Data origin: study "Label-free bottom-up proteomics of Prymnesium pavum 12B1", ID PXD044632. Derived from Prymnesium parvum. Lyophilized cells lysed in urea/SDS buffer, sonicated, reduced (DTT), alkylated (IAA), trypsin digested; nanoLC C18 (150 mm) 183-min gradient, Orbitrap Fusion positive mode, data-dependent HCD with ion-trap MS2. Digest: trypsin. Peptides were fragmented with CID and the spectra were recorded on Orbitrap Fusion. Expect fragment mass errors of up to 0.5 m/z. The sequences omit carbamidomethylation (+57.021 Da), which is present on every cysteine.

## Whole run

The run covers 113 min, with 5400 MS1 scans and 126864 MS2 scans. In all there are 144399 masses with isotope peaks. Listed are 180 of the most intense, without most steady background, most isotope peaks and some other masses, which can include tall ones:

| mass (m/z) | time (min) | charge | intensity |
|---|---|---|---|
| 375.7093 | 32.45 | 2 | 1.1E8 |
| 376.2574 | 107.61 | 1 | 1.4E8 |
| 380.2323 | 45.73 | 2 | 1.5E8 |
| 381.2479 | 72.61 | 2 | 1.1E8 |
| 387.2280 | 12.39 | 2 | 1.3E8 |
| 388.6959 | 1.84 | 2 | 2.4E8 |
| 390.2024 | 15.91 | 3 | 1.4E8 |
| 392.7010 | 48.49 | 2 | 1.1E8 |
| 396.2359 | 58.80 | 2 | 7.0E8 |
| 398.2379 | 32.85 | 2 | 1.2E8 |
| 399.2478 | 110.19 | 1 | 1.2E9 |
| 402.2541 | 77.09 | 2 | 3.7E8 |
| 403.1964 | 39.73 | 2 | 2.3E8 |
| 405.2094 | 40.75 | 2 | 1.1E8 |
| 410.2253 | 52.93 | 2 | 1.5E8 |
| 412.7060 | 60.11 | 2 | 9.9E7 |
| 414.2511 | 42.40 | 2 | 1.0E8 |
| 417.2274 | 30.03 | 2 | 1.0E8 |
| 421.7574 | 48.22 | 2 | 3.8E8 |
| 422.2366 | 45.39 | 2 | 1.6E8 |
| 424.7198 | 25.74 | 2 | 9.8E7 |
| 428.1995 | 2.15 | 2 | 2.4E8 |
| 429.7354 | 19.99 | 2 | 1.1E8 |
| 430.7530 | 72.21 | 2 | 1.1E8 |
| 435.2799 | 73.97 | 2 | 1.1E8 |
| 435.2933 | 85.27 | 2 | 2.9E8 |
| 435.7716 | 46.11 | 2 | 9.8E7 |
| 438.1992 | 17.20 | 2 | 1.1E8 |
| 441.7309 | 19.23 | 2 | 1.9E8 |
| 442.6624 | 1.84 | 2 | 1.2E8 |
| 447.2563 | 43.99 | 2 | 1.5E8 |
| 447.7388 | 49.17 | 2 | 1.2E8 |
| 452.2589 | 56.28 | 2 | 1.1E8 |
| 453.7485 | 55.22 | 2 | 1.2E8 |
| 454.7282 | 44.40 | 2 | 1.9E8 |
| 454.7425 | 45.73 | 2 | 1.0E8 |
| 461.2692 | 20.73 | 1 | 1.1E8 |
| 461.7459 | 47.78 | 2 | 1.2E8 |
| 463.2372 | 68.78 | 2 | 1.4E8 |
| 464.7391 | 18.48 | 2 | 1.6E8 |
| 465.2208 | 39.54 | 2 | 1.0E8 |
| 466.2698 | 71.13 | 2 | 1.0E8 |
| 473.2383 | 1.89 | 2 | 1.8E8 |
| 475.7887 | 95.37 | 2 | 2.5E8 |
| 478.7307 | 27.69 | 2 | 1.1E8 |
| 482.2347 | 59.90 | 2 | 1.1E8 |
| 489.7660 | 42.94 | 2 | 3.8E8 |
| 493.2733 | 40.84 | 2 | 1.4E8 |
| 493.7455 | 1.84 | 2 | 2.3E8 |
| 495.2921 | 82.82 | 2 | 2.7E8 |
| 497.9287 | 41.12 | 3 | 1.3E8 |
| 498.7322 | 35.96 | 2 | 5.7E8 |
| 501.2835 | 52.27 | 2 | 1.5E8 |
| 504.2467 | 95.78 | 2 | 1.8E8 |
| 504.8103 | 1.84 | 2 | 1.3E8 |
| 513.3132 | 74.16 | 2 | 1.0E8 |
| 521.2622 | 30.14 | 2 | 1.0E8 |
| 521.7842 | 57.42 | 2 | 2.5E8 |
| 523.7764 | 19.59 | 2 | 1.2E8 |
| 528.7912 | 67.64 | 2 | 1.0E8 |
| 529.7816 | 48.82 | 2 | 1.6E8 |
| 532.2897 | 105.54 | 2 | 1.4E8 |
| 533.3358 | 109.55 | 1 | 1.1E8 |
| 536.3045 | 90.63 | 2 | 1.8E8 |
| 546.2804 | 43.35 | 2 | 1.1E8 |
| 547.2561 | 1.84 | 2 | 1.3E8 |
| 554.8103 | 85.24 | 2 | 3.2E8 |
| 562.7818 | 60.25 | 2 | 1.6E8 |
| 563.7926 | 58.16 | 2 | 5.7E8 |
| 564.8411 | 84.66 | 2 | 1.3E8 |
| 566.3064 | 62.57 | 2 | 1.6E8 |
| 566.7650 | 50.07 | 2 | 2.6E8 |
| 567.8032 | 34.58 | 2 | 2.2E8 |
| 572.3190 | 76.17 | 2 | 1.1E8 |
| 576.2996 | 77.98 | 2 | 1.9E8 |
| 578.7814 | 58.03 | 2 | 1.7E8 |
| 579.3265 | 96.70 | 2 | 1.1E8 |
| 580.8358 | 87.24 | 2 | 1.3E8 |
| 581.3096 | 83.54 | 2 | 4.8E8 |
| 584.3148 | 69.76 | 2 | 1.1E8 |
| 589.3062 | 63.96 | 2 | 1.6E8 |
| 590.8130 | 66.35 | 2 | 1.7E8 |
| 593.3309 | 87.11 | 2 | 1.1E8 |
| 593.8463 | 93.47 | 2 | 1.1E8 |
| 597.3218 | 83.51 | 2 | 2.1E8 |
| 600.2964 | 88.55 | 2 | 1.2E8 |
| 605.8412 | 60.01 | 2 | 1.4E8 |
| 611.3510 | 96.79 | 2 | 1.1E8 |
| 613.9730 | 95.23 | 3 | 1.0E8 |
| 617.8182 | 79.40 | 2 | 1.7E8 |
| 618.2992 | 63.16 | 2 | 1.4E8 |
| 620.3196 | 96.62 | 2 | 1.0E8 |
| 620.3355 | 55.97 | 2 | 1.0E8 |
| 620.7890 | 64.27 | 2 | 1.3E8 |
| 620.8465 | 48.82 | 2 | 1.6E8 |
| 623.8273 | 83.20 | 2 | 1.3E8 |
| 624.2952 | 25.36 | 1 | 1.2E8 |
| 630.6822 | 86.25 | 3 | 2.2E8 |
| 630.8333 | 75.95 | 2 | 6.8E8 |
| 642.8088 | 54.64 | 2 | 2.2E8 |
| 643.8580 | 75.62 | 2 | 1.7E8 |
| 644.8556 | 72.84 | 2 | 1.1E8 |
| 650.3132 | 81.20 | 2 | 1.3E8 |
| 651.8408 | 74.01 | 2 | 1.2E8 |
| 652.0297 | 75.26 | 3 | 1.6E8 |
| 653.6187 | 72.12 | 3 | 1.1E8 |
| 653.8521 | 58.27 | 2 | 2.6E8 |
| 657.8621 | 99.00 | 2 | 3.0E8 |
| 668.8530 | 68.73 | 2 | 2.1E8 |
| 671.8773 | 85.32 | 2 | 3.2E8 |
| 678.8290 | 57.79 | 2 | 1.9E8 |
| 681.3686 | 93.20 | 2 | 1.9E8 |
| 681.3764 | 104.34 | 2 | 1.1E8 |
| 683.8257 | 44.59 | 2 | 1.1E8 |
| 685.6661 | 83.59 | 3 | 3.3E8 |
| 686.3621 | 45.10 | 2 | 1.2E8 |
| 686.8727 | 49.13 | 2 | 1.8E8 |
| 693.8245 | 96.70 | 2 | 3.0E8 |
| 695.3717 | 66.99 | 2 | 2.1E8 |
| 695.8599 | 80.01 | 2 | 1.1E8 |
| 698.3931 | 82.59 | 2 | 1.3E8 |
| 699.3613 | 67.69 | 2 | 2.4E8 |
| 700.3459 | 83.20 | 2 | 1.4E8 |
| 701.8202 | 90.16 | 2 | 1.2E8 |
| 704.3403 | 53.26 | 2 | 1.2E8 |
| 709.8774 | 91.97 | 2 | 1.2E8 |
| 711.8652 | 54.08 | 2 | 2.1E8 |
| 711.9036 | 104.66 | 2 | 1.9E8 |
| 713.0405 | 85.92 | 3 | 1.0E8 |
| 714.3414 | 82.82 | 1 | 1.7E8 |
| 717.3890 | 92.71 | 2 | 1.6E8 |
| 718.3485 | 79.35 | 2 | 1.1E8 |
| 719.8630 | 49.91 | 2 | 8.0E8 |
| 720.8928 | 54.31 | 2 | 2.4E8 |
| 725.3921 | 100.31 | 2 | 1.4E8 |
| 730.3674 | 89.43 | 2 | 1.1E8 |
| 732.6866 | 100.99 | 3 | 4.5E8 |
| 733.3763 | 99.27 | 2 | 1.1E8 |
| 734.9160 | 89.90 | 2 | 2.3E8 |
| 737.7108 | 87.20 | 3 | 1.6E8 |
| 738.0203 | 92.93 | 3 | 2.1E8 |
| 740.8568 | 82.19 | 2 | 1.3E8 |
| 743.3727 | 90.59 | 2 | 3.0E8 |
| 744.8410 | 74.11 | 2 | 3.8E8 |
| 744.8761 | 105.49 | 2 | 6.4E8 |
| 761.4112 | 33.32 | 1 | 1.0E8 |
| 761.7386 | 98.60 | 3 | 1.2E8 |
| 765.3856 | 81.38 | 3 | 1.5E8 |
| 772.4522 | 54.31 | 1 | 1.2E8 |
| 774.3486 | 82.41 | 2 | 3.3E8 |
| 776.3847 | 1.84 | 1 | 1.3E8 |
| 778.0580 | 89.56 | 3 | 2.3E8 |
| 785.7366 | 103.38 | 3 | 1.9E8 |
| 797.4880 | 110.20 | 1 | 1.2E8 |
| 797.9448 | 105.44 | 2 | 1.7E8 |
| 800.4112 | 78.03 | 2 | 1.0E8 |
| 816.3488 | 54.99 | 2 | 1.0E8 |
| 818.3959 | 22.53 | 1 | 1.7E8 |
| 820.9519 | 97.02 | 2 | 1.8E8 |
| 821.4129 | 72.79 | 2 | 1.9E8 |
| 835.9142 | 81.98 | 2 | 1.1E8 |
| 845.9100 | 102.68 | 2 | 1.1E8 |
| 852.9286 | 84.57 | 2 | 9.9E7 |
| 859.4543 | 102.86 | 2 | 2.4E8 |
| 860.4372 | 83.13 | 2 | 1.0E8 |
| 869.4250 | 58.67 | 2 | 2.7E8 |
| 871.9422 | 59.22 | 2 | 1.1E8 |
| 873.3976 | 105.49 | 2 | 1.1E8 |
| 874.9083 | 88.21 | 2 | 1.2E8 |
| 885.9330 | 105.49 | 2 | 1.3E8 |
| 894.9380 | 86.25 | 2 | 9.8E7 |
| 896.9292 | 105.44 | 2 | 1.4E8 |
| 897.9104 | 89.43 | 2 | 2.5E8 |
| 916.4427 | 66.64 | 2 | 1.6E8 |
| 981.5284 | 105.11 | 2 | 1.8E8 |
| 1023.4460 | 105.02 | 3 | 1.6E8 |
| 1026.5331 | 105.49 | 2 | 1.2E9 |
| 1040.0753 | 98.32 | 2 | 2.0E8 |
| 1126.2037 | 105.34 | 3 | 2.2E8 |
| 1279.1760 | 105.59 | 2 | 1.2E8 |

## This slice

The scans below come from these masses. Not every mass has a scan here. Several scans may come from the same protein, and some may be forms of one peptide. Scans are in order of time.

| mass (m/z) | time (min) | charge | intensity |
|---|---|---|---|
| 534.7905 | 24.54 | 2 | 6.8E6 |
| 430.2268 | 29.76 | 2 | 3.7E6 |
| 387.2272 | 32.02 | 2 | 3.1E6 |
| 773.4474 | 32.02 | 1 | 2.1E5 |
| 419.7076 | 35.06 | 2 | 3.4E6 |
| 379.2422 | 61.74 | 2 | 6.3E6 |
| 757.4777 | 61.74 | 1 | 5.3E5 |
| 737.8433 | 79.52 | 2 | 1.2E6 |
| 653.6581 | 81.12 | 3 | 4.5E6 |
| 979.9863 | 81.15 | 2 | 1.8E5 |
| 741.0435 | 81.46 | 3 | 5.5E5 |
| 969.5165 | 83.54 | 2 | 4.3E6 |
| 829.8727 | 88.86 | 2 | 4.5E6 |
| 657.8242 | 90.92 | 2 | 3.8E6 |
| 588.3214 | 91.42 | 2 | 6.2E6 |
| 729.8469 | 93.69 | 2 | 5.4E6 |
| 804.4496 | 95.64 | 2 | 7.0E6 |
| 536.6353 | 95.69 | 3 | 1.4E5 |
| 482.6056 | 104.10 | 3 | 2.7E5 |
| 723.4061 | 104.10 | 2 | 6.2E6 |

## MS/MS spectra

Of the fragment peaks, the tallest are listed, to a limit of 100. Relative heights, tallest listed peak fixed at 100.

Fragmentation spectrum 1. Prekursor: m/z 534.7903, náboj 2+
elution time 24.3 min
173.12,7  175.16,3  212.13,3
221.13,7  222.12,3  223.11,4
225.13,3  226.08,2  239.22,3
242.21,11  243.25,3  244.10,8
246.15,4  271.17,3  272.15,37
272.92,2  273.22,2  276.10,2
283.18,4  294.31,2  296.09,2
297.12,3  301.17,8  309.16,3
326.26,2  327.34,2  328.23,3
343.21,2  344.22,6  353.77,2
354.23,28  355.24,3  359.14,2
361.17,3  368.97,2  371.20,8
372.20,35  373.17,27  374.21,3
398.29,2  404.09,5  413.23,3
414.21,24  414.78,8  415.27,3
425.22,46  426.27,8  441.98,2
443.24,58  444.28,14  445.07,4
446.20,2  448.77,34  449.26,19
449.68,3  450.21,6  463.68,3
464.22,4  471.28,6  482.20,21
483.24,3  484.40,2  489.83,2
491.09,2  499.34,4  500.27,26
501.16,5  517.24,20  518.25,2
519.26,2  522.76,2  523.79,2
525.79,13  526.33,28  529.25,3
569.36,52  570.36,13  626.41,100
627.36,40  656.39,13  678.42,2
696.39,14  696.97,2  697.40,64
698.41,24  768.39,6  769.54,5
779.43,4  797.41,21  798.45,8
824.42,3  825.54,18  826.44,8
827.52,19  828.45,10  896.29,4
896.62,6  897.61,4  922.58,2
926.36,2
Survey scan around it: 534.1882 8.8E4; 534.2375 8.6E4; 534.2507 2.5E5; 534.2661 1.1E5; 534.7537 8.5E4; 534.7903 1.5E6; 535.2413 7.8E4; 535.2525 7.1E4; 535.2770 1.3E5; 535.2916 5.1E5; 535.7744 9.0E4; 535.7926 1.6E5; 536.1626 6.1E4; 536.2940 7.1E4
Proposed sequence: TAAGAAGPVTPR [99%]
Interpreted peaks: {"y1": 175.16, "y2": 272.15, "y5": 569.36, "y6": 626.41, "y7": 697.40, "y8": 768.39, "y9": 825.54, "y10^2": 448.77, "b2": 173.12, "b3": 244.10, "b4": 301.17, "b5": 372.20, "b6": 443.24, "b7": 500.27, "b9": 696.39, "b10": 797.41, "b4-H2O": 283.18, "b5-H2O": 354.23, "b6-H2O": 425.22, "b7-H2O": 482.20, "b9-H2O": 678.42, "b10-H2O": 779.43, "a5": 344.22, "p-H2O^2": 525.79, "b6-H2O iso1": 426.27, "b6 iso1": 444.28, "b7-H2O iso1": 483.24, "b7 iso1": 501.16, "y5 iso1": 570.36, "y6 iso1": 627.36, "y7 iso1": 698.41, "b10 iso1": 798.45, "y9 iso1": 826.44}

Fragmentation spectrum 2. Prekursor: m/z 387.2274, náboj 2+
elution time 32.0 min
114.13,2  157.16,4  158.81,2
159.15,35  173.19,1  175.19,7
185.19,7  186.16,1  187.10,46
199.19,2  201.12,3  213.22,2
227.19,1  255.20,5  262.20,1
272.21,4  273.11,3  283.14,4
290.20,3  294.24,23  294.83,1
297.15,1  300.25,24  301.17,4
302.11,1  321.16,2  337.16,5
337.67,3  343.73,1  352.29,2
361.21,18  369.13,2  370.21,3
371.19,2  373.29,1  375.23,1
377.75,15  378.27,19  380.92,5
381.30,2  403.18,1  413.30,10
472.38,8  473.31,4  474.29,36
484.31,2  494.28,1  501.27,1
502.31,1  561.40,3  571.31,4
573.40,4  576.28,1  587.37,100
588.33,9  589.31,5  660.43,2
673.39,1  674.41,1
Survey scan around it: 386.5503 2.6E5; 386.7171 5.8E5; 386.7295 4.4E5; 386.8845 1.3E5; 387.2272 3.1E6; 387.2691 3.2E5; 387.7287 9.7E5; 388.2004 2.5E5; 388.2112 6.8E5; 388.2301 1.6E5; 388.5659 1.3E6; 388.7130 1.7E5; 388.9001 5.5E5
Proposed sequence: SVIIADR [95%]
Interpreted peaks: {"y1": 175.19, "y2": 290.20, "y3": 361.21, "y4": 474.29, "y5": 587.37, "y5^2": 294.24, "b2": 187.10, "b3": 300.25, "b4": 413.30, "b5": 484.31, "y1-H2O": 157.16, "a2": 159.15, "p-H2O^2": 378.27, "y5 iso1": 588.33}

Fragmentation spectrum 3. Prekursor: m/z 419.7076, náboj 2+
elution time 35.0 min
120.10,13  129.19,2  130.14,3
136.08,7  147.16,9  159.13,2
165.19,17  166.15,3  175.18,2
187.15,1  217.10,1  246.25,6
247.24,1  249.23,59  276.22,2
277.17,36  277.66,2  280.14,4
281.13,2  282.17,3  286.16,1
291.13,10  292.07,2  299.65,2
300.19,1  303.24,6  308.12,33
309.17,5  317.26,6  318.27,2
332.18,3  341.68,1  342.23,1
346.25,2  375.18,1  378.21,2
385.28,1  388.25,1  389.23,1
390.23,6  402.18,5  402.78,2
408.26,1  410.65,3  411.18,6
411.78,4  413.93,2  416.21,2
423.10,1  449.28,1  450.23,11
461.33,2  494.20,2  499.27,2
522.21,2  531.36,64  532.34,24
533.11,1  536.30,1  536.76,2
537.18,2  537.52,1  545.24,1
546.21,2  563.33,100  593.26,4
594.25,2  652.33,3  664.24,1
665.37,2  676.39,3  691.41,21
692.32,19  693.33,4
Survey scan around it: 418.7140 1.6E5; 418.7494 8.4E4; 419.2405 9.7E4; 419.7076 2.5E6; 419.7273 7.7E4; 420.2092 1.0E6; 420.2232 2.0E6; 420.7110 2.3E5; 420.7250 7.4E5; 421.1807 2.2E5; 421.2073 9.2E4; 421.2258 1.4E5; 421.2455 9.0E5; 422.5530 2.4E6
Proposed sequence: FCDVAVK [99%]
Interpreted peaks: {"y1": 147.16, "y2": 246.25, "y3": 317.26, "y5": 531.36, "y6": 691.41, "y6^2": 346.25, "b2": 308.12, "b4": 522.21, "b5": 593.26, "y1-NH3": 130.14, "b2-NH3": 291.13, "a2": 280.14, "y5 iso1": 532.34, "b5 iso1": 594.25}

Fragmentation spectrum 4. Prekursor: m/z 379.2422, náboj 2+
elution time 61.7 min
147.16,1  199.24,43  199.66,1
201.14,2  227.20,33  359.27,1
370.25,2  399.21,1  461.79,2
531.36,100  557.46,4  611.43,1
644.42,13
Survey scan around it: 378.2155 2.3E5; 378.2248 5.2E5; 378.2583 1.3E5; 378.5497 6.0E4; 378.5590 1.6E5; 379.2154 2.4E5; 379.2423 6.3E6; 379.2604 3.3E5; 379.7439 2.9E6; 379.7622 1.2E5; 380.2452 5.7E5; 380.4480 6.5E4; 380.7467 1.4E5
Proposed sequence: LLGDIVK [95%]
Interpreted peaks: {"y1": 147.16, "y3": 359.27, "y5": 531.36, "y6": 644.42, "b2": 227.20, "b4": 399.21, "b6": 611.43, "a2": 199.24, "p-H2O^2": 370.25}

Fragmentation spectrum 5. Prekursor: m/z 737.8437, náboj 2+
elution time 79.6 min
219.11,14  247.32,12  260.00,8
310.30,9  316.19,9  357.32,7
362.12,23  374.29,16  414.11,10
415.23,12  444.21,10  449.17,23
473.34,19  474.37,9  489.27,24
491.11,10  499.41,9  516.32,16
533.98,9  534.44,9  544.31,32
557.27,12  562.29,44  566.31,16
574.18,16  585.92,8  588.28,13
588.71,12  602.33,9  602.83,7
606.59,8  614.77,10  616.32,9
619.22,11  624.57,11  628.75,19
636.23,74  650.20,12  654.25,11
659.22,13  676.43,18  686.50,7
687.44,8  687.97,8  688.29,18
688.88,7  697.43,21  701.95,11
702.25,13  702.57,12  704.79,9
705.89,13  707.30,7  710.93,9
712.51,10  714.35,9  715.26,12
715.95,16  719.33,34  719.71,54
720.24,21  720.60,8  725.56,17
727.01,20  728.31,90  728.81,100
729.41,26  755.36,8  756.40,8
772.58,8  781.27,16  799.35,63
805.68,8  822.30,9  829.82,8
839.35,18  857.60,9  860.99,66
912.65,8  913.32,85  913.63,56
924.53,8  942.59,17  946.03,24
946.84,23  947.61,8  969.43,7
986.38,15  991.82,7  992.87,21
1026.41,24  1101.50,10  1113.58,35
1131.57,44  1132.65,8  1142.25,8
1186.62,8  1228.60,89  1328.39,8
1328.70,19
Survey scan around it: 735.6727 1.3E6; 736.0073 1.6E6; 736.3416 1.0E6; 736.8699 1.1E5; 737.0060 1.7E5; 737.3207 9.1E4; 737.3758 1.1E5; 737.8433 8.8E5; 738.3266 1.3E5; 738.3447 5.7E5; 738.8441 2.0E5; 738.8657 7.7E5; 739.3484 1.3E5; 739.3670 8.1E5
Proposed sequence: VFDSLNYM[Oxidation]DNLK [99%]
Interpreted peaks: {"y2": 260.00, "y3": 374.29, "y4": 489.27, "y5": 636.23, "y6": 799.35, "y7": 913.32, "y8": 1026.41, "y9": 1113.58, "y9^2": 557.27, "y10": 1228.60, "y10^2": 614.77, "y11^2": 688.29, "b2": 247.32, "b3": 362.12, "b4": 449.17, "b5": 562.29, "b6": 676.43, "b7": 839.35, "b8": 986.38, "b9": 1101.50, "b11": 1328.70, "y3-NH3": 357.32, "y5-NH3": 619.22, "b5-H2O": 544.31, "b6-NH3": 659.22, "b7-NH3": 822.30, "b8-NH3": 969.43, "a2": 219.11, "p-H2O^2": 728.81}

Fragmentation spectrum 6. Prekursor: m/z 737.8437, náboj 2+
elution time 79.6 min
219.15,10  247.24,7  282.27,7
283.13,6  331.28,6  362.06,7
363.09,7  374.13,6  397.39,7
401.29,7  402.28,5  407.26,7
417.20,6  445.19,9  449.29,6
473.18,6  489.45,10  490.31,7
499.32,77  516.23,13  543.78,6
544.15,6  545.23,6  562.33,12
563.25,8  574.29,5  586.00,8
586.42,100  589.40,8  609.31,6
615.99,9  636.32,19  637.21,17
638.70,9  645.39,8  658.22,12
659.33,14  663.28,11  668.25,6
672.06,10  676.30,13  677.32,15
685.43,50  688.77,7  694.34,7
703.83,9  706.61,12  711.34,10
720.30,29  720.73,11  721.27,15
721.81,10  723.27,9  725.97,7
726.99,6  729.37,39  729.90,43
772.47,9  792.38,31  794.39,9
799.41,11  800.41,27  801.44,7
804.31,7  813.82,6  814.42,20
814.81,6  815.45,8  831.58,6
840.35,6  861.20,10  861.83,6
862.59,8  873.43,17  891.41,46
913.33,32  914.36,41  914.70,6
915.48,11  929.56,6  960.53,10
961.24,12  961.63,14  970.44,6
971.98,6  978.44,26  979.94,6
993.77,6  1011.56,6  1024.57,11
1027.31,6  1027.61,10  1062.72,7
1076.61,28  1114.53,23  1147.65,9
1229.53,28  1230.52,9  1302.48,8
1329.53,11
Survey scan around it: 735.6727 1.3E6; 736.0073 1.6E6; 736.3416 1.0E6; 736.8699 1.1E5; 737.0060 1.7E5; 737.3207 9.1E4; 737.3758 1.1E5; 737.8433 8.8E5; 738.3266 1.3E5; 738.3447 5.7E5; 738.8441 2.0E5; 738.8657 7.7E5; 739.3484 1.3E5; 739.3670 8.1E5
The same precursor as scan 5 and at about the same time. Recurring here: scan 5's b4, b5, b6, y3, y4, y5, y6 and y7.
Proposed sequence: VFDSLNYM[Oxidation]DNLK [90%]
Interpreted peaks: {"y3": 374.13, "y4": 489.45, "y5": 636.32, "y6": 799.41, "y7": 913.33, "b2": 247.24, "b3": 362.06, "b4": 449.29, "b5": 562.33, "b6": 676.30, "b5-H2O": 544.15, "b6-H2O": 658.22, "b6-NH3": 659.33, "a2": 219.15}

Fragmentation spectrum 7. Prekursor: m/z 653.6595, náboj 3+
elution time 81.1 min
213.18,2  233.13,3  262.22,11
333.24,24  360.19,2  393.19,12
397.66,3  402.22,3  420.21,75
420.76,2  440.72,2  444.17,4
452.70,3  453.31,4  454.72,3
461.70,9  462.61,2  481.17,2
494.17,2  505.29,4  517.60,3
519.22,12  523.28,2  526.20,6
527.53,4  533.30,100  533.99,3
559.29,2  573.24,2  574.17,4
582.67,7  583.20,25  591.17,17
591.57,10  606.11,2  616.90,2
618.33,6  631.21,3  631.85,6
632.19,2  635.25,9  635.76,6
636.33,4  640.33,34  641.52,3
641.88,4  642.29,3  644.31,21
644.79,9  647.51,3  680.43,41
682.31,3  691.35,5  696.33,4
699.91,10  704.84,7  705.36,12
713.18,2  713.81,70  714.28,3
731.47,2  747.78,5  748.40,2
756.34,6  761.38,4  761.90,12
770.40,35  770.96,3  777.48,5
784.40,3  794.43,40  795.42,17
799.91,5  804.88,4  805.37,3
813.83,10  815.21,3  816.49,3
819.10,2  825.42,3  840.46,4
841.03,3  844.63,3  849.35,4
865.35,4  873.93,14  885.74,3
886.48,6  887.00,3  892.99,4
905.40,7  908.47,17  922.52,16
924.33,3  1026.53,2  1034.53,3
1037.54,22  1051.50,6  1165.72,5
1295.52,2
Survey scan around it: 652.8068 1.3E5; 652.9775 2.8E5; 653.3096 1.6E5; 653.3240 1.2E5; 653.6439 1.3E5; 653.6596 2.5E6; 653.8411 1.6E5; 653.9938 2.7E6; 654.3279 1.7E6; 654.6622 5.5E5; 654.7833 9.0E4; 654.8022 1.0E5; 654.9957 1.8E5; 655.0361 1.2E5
Proposed sequence: IVMHQGELEQNFLSASR [99%]
Interpreted peaks: {"y2": 262.22, "y3": 333.24, "y4": 420.21, "y5": 533.30, "y6": 680.43, "y7": 794.43, "y8": 922.52, "y8^2": 461.70, "y9": 1051.50, "y15^2": 873.93, "b2": 213.18, "b8": 908.47, "b8^2": 454.72, "b9": 1037.54, "b9^2": 519.22, "b10": 1165.72, "b11^2": 640.33, "b12^2": 713.81, "b13^2": 770.40, "b14^2": 813.83, "b16^2": 892.99, "y4-H2O": 402.22}

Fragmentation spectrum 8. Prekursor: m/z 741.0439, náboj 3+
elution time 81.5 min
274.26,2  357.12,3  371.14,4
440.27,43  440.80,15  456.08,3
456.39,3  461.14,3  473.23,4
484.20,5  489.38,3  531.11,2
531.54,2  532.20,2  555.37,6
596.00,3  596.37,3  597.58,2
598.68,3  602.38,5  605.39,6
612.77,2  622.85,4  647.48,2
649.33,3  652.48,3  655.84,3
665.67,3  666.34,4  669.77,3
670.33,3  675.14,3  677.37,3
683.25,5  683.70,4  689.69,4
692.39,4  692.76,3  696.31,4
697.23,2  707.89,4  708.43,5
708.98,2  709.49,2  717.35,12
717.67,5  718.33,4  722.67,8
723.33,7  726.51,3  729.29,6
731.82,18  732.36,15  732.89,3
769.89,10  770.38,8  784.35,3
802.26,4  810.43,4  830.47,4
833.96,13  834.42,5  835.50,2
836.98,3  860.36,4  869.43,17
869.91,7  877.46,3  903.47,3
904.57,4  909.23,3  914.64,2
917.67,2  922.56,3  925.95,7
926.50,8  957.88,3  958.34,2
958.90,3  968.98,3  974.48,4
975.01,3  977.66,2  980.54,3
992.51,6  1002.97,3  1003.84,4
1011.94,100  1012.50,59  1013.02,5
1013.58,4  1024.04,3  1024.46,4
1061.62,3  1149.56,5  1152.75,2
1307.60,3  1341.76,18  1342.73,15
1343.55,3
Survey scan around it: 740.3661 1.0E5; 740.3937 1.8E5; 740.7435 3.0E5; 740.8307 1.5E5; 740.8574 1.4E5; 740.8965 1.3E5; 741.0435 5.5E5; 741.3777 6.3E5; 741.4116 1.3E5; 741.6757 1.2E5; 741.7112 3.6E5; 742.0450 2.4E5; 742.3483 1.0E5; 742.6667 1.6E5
Proposed sequence: VVGDLAQFM[Oxidation]TANKLDEAQVR [99%]
Interpreted peaks: {"y2": 274.26, "y4": 473.23, "y5": 602.38, "y6": 717.35, "y13^2": 769.89, "y14^2": 833.96, "y15^2": 869.43, "y18^2": 1011.94, "b4": 371.14, "b5": 484.20, "b6": 555.37, "b11": 1149.56}

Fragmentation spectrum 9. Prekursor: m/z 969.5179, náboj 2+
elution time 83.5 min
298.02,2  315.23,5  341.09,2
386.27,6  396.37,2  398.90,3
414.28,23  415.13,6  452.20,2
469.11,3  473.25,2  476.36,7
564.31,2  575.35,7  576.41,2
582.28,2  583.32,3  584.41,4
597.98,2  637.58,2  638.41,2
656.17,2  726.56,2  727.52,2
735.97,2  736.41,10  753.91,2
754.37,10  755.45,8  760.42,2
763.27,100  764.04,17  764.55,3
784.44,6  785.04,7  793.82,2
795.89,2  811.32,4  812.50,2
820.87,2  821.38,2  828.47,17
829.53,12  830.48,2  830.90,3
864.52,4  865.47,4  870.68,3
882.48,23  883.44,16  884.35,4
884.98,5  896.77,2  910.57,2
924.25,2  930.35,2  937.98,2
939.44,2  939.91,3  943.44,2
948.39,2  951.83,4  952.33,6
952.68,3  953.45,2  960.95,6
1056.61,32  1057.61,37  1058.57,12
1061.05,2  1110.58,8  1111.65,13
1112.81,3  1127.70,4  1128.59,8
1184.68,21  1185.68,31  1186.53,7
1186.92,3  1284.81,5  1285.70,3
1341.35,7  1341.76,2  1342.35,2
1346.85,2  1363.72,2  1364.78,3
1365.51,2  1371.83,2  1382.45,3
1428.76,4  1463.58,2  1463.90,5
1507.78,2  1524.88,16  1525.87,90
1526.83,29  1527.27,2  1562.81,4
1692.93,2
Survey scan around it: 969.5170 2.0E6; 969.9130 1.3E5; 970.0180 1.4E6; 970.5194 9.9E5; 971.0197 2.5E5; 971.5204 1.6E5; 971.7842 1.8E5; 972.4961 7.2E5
Proposed sequence: AVSGVPGSVGAPMPGVVVETK [90%]
Interpreted peaks: {"y4": 476.36, "y5": 575.35, "y8": 828.47, "y10": 1056.61, "y11": 1127.70, "y12": 1184.68, "y16": 1524.88, "y16^2": 763.27, "b4": 315.23, "b5": 414.28, "b9": 754.37, "b11": 882.48, "b16": 1363.72, "y16-NH3": 1507.78, "b9-H2O": 736.41, "b11-H2O": 864.52, "a5": 386.27, "b5 iso1": 415.13, "y5 iso1": 576.41, "b11 iso1": 883.44}

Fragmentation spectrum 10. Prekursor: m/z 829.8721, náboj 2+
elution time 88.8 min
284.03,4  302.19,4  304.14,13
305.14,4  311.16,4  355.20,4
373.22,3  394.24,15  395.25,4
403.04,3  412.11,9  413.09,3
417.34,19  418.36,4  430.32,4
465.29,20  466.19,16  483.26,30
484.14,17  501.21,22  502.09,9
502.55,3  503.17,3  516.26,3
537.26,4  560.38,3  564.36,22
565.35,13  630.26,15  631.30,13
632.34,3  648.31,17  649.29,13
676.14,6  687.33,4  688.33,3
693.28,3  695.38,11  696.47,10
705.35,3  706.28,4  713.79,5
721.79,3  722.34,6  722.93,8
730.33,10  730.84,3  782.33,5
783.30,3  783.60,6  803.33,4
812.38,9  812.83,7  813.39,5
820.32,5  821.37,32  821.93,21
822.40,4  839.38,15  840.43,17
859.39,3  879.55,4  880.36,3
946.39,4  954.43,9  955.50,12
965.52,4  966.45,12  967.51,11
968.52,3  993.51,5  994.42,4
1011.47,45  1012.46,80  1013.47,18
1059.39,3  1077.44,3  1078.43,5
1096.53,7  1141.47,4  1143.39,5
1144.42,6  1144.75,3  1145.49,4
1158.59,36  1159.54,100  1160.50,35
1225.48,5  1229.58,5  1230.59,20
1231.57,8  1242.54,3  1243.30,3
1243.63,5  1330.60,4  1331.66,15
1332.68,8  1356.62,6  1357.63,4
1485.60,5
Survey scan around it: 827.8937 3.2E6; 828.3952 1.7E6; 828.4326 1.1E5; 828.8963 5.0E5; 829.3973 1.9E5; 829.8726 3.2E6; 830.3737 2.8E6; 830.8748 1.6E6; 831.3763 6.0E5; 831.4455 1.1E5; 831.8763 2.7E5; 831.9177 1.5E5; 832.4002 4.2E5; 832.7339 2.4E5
Proposed sequence: EAQTAFGDGSMFIER [99%]
Interpreted peaks: {"y2": 304.14, "y3": 417.34, "y4": 564.36, "y5": 695.38, "y6": 782.33, "y7": 839.38, "y8": 954.43, "y9": 1011.47, "y10": 1158.59, "y11": 1229.58, "y12": 1330.60, "y13^2": 730.33, "b4": 430.32, "b5": 501.21, "b6": 648.31, "b7": 705.35, "b8": 820.32, "b12": 1242.54, "y9-H2O": 993.51, "y10-NH3": 1141.47, "b3-H2O": 311.16, "b4-H2O": 412.11, "b5-H2O": 483.26, "b6-H2O": 630.26, "b7-H2O": 687.33, "b8-NH3": 803.33, "b9-H2O": 859.39, "b10-H2O": 946.39, "b11-H2O": 1077.44, "b11-NH3": 1078.43, "b12-NH3": 1225.48, "y3 iso1": 418.36, "b5 iso1": 502.09}

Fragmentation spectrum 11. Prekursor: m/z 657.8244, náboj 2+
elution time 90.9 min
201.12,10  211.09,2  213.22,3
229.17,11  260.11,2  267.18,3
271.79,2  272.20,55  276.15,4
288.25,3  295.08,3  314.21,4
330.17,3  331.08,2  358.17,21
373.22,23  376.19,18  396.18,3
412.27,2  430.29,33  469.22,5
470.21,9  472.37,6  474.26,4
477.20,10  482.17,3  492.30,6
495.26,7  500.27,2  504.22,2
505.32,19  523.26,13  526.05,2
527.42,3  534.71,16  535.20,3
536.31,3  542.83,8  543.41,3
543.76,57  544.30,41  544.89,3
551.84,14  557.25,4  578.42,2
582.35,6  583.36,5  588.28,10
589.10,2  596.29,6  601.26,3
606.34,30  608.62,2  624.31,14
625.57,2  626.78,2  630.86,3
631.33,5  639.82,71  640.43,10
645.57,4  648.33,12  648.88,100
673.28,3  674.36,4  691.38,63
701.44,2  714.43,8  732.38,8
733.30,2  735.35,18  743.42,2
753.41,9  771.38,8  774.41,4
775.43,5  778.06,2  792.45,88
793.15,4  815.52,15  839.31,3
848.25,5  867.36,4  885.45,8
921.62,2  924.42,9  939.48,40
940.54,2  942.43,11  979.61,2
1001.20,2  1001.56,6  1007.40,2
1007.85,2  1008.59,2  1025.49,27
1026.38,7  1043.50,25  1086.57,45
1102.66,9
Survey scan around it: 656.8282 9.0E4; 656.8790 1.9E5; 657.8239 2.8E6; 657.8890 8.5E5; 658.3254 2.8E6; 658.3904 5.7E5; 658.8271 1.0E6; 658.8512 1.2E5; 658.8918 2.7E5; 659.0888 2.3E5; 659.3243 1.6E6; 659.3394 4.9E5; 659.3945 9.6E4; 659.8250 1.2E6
Proposed sequence: EVFFTFNGTPR [99%]
Interpreted peaks: {"y2": 272.20, "y3": 373.22, "y4": 430.29, "y5": 544.30, "y6": 691.38, "y7": 792.45, "y8": 939.48, "y8^2": 470.21, "y9": 1086.57, "y9^2": 543.76, "b2": 229.17, "b3": 376.19, "b4": 523.26, "b5": 624.31, "b6": 771.38, "b7": 885.45, "b8": 942.43, "b9": 1043.50, "y4-H2O": 412.27, "y6-H2O": 673.28, "y6-NH3": 674.36, "y7-H2O": 774.41, "y7-NH3": 775.43, "b2-H2O": 211.09, "b3-H2O": 358.17, "b4-H2O": 505.32, "b5-H2O": 606.34, "b6-H2O": 753.41, "b7-H2O": 867.36, "b8-H2O": 924.42, "b9-H2O": 1025.49, "a2": 201.12, "a4": 495.26, "a5": 596.29, "a6": 743.42, "p-H2O^2": 648.88, "y8 iso1": 940.54}

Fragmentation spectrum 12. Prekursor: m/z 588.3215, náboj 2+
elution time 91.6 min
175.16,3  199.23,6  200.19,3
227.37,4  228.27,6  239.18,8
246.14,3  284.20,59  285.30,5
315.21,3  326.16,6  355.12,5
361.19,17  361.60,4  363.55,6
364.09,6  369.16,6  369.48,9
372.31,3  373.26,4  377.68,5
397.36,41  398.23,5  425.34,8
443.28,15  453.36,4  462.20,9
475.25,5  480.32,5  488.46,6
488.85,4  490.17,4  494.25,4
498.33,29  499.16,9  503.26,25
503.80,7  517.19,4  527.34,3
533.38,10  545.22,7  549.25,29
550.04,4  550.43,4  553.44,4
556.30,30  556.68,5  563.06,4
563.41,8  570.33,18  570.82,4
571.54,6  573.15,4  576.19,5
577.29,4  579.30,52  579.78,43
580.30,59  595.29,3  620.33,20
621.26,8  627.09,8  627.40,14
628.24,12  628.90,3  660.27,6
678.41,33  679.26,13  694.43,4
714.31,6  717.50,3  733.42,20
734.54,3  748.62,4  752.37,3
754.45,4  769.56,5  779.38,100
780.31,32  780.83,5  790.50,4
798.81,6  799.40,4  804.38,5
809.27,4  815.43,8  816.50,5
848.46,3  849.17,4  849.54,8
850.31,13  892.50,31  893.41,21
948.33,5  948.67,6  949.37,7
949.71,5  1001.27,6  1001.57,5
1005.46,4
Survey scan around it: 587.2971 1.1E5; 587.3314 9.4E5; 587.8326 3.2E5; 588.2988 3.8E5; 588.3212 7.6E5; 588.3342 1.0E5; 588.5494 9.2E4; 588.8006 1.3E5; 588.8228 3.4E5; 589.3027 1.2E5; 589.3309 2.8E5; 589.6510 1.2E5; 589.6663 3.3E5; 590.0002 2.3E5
Proposed sequence: GLLLTDTTWR [99%]
Interpreted peaks: {"y1": 175.16, "y2": 361.19, "y3": 462.20, "y4": 563.41, "y5": 678.41, "y6": 779.38, "y7": 892.50, "y8": 1005.46, "y8^2": 503.26, "b3": 284.20, "b4": 397.36, "b5": 498.33, "b8": 815.43, "b9": 1001.57, "y5-H2O": 660.27, "b5-H2O": 480.32, "b6-H2O": 595.29, "p-H2O^2": 579.30, "p-NH3^2": 580.30, "b4 iso1": 398.23, "b5 iso1": 499.16, "y5 iso1": 679.26, "y6 iso1": 780.31, "b8 iso1": 816.50, "y7 iso1": 893.41}

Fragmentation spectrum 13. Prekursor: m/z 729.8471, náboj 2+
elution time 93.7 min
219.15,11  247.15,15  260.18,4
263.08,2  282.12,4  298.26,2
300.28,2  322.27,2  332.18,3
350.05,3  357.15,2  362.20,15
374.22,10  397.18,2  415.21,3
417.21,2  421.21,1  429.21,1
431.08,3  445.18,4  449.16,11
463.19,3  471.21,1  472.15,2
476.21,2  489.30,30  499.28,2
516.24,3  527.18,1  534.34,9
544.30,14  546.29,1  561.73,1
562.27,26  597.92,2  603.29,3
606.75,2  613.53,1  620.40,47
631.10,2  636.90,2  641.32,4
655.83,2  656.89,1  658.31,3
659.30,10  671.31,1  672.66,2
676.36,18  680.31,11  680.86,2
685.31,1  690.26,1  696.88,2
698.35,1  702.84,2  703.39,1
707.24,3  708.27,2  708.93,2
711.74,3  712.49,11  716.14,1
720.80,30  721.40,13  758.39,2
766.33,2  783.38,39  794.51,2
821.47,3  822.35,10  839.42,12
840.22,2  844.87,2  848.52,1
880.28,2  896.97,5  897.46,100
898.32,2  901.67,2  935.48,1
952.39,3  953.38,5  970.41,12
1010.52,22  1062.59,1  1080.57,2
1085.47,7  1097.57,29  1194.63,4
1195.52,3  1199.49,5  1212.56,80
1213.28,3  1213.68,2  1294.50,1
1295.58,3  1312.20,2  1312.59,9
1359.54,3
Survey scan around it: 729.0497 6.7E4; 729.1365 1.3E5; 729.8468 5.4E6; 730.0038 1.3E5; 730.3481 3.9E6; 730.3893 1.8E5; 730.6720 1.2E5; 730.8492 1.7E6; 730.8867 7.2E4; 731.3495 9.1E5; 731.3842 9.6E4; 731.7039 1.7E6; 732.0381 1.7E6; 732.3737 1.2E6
Compared with scan 5, the neutral mass is about 15.99 Da lighter. The peaks in common include that scan's b3, b4, b5, b6, b7, y2, y3 and y4. Moved by the same mass: scan 5's b8 to 970.41, b9 to 1085.47, b11 to 1312.59, y5 to 620.40, y6 to 783.38.
Proposed sequence: VFDSLNYMDNLK [99%]
Interpreted peaks: {"y2": 260.18, "y3": 374.22, "y4": 489.30, "y5": 620.40, "y6": 783.38, "y7": 897.46, "y8": 1010.52, "y9": 1097.57, "y10": 1212.56, "y11": 1359.54, "y11^2": 680.31, "b2": 247.15, "b3": 362.20, "b4": 449.16, "b5": 562.27, "b6": 676.36, "b7": 839.42, "b8": 970.41, "b9": 1085.47, "b10": 1199.49, "b11": 1312.59, "y5-NH3": 603.29, "y9-NH3": 1080.57, "y10-H2O": 1194.63, "b4-H2O": 431.08, "b5-H2O": 544.30, "b6-H2O": 658.31, "b6-NH3": 659.30, "b7-H2O": 821.47, "b7-NH3": 822.35, "b8-H2O": 952.39, "b8-NH3": 953.38, "b11-NH3": 1295.58, "a2": 219.15, "a5": 534.34, "p-H2O^2": 720.80, "y7 iso1": 898.32}

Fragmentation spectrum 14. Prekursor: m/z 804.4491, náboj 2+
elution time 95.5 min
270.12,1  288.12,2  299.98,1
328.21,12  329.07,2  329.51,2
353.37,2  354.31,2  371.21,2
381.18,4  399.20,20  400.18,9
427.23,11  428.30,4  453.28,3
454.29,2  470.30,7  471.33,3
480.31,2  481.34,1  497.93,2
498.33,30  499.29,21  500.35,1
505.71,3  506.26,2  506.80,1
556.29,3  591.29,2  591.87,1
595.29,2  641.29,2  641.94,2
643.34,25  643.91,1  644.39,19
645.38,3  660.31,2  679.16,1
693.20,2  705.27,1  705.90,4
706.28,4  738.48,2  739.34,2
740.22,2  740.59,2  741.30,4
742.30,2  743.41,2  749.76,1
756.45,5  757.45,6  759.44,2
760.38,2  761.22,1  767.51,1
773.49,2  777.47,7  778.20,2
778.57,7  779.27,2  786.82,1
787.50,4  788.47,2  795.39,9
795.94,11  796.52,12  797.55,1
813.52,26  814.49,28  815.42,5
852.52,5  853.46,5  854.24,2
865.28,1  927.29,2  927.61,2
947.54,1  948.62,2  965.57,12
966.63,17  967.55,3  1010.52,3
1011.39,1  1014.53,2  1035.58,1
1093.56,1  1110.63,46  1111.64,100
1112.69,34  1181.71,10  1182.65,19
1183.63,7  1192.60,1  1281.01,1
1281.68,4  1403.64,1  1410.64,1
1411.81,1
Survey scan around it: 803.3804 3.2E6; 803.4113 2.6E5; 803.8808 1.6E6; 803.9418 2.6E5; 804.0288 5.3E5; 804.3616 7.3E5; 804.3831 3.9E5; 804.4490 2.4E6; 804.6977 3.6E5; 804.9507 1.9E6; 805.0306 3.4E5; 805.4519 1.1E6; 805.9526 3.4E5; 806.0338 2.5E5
Proposed sequence: VVEVAPSIGLPEELR [99%]
Interpreted peaks: {"y5": 643.34, "y6": 756.45, "y7": 813.52, "y10": 1110.63, "y11": 1181.71, "b3": 328.21, "b4": 427.23, "b5": 498.33, "b9": 852.52, "b10": 965.57, "y6-NH3": 739.34, "b5-H2O": 480.31, "b8-H2O": 777.47, "a5": 470.30, "a4 or y3-H2O": 399.20, "b4 iso1": 428.30}

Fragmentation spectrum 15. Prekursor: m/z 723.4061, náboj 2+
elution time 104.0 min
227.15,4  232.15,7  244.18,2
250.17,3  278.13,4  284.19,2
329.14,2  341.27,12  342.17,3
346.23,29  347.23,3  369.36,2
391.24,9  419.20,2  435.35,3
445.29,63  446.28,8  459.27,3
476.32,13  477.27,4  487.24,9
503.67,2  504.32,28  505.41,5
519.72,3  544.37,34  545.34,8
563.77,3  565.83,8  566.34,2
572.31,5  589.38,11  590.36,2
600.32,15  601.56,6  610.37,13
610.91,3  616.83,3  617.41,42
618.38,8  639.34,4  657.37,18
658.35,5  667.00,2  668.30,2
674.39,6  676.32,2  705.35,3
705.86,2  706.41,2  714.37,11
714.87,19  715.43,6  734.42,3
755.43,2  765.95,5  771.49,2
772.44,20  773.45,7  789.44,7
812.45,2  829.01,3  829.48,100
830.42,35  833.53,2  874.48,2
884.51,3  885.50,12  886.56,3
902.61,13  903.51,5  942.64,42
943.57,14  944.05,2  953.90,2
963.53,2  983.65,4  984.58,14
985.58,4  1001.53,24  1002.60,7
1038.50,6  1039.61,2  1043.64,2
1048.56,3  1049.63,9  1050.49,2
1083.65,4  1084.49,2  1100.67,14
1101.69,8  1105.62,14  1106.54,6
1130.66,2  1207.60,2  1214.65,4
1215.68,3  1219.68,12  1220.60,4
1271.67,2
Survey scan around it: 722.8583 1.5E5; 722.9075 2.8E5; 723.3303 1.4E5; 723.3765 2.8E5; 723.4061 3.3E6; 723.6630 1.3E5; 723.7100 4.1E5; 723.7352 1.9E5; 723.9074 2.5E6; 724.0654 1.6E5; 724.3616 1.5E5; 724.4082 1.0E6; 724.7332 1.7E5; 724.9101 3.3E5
Proposed sequence: LLNYLGDLVVNGR [99%]
Interpreted peaks: {"y2": 232.15, "y3": 346.23, "y4": 445.29, "y5": 544.37, "y7": 772.44, "y8": 829.48, "y9": 942.64, "y10": 1105.62, "y11": 1219.68, "y11^2": 610.37, "b2": 227.15, "b3": 341.27, "b4": 504.32, "b5": 617.41, "b6": 674.39, "b7": 789.44, "b8": 902.61, "b9": 1001.53, "b10": 1100.67, "b11": 1214.65, "y8-NH3": 812.45, "b4-NH3": 487.24, "b5-NH3": 600.32, "b7-H2O": 771.49, "b8-H2O": 884.51, "b8-NH3": 885.50, "b9-H2O": 983.65, "b9-NH3": 984.58, "b10-NH3": 1083.65, "a4": 476.32, "a5": 589.38, "y6 or b6-NH3": 657.37, "p-H2O^2": 714.37, "y4 iso1": 446.28, "b4 iso1": 505.41, "y5 iso1": 545.34, "b5 iso1": 618.38, "y7 iso1": 773.45, "y8 iso1": 830.42, "b8-NH3 iso1": 886.56, "b8 iso1": 903.51, "y9 iso1": 943.57, "b9-NH3 iso1": 985.58, "b9 iso1": 1002.60, "b10-NH3 iso1": 1084.49, "b10 iso1": 1101.69, "y10 iso1": 1106.54, "b11 iso1": 1215.68, "y11 iso1": 1220.60}

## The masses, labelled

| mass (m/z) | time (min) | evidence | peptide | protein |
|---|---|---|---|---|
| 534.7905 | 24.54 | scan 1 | TAAGAAGPVTPR | Pyruvate carboxylase (A0AB34K658) |
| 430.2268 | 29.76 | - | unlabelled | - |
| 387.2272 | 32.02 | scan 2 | SVIIADR | Pyruvate carboxylase (A0AB34K658) |
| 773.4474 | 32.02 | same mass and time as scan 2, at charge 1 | SVIIADR | Pyruvate carboxylase (A0AB34K658) |
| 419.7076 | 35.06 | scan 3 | FCDVAVK | Pyruvate carboxylase (A0AB34K658) |
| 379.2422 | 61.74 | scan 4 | LLGDIVK | Pyruvate carboxylase (A0AB34K658) |
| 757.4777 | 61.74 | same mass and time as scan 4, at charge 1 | LLGDIVK | Pyruvate carboxylase (A0AB34K658) |
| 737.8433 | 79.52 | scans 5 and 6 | VFDSLNYM[Oxidation]DNLK | Pyruvate carboxylase (A0AB34K658) |
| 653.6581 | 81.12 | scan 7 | IVMHQGELEQNFLSASR | Pyruvate carboxylase (A0AB34K658) |
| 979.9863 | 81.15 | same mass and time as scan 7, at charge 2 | IVMHQGELEQNFLSASR | Pyruvate carboxylase (A0AB34K658) |
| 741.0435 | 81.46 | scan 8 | VVGDLAQFM[Oxidation]TANKLDEAQVR | Pyruvate carboxylase (A0AB34K658) |
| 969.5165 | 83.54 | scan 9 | AVSGVPGSVGAPMPGVVVETK | Pyruvate carboxylase (A0AB34K658) |
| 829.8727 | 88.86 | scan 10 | EAQTAFGDGSMFIER | Pyruvate carboxylase (A0AB34K658) |
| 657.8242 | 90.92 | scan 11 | EVFFTFNGTPR | Pyruvate carboxylase (A0AB34K658) |
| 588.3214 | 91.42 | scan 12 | GLLLTDTTWR | Pyruvate carboxylase (A0AB34K658) |
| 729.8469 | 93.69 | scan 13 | VFDSLNYMDNLK | Pyruvate carboxylase (A0AB34K658) |
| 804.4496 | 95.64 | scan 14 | VVEVAPSIGLPEELR | Pyruvate carboxylase (A0AB34K658) |
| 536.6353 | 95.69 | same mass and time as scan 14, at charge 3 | VVEVAPSIGLPEELR | Pyruvate carboxylase (A0AB34K658) |
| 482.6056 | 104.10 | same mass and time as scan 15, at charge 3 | LLNYLGDLVVNGR | Pyruvate carboxylase (A0AB34K658) |
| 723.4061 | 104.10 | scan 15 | LLNYLGDLVVNGR | Pyruvate carboxylase (A0AB34K658) |

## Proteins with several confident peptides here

- Scans 1, 2, 3, 4, 5, 6, 7, 8, 9, 10, 11, 12, 13, 14 and 15: 13 peptides of Pyruvate carboxylase (AB1Y20_000691, A0AB34K658). These scans cover residues 215-246, 286-300, 517-541, 579-588, 679-685, 693-704, 915-921, 928-947, 1091-1108 and 1120-1140 of its 1194 residues.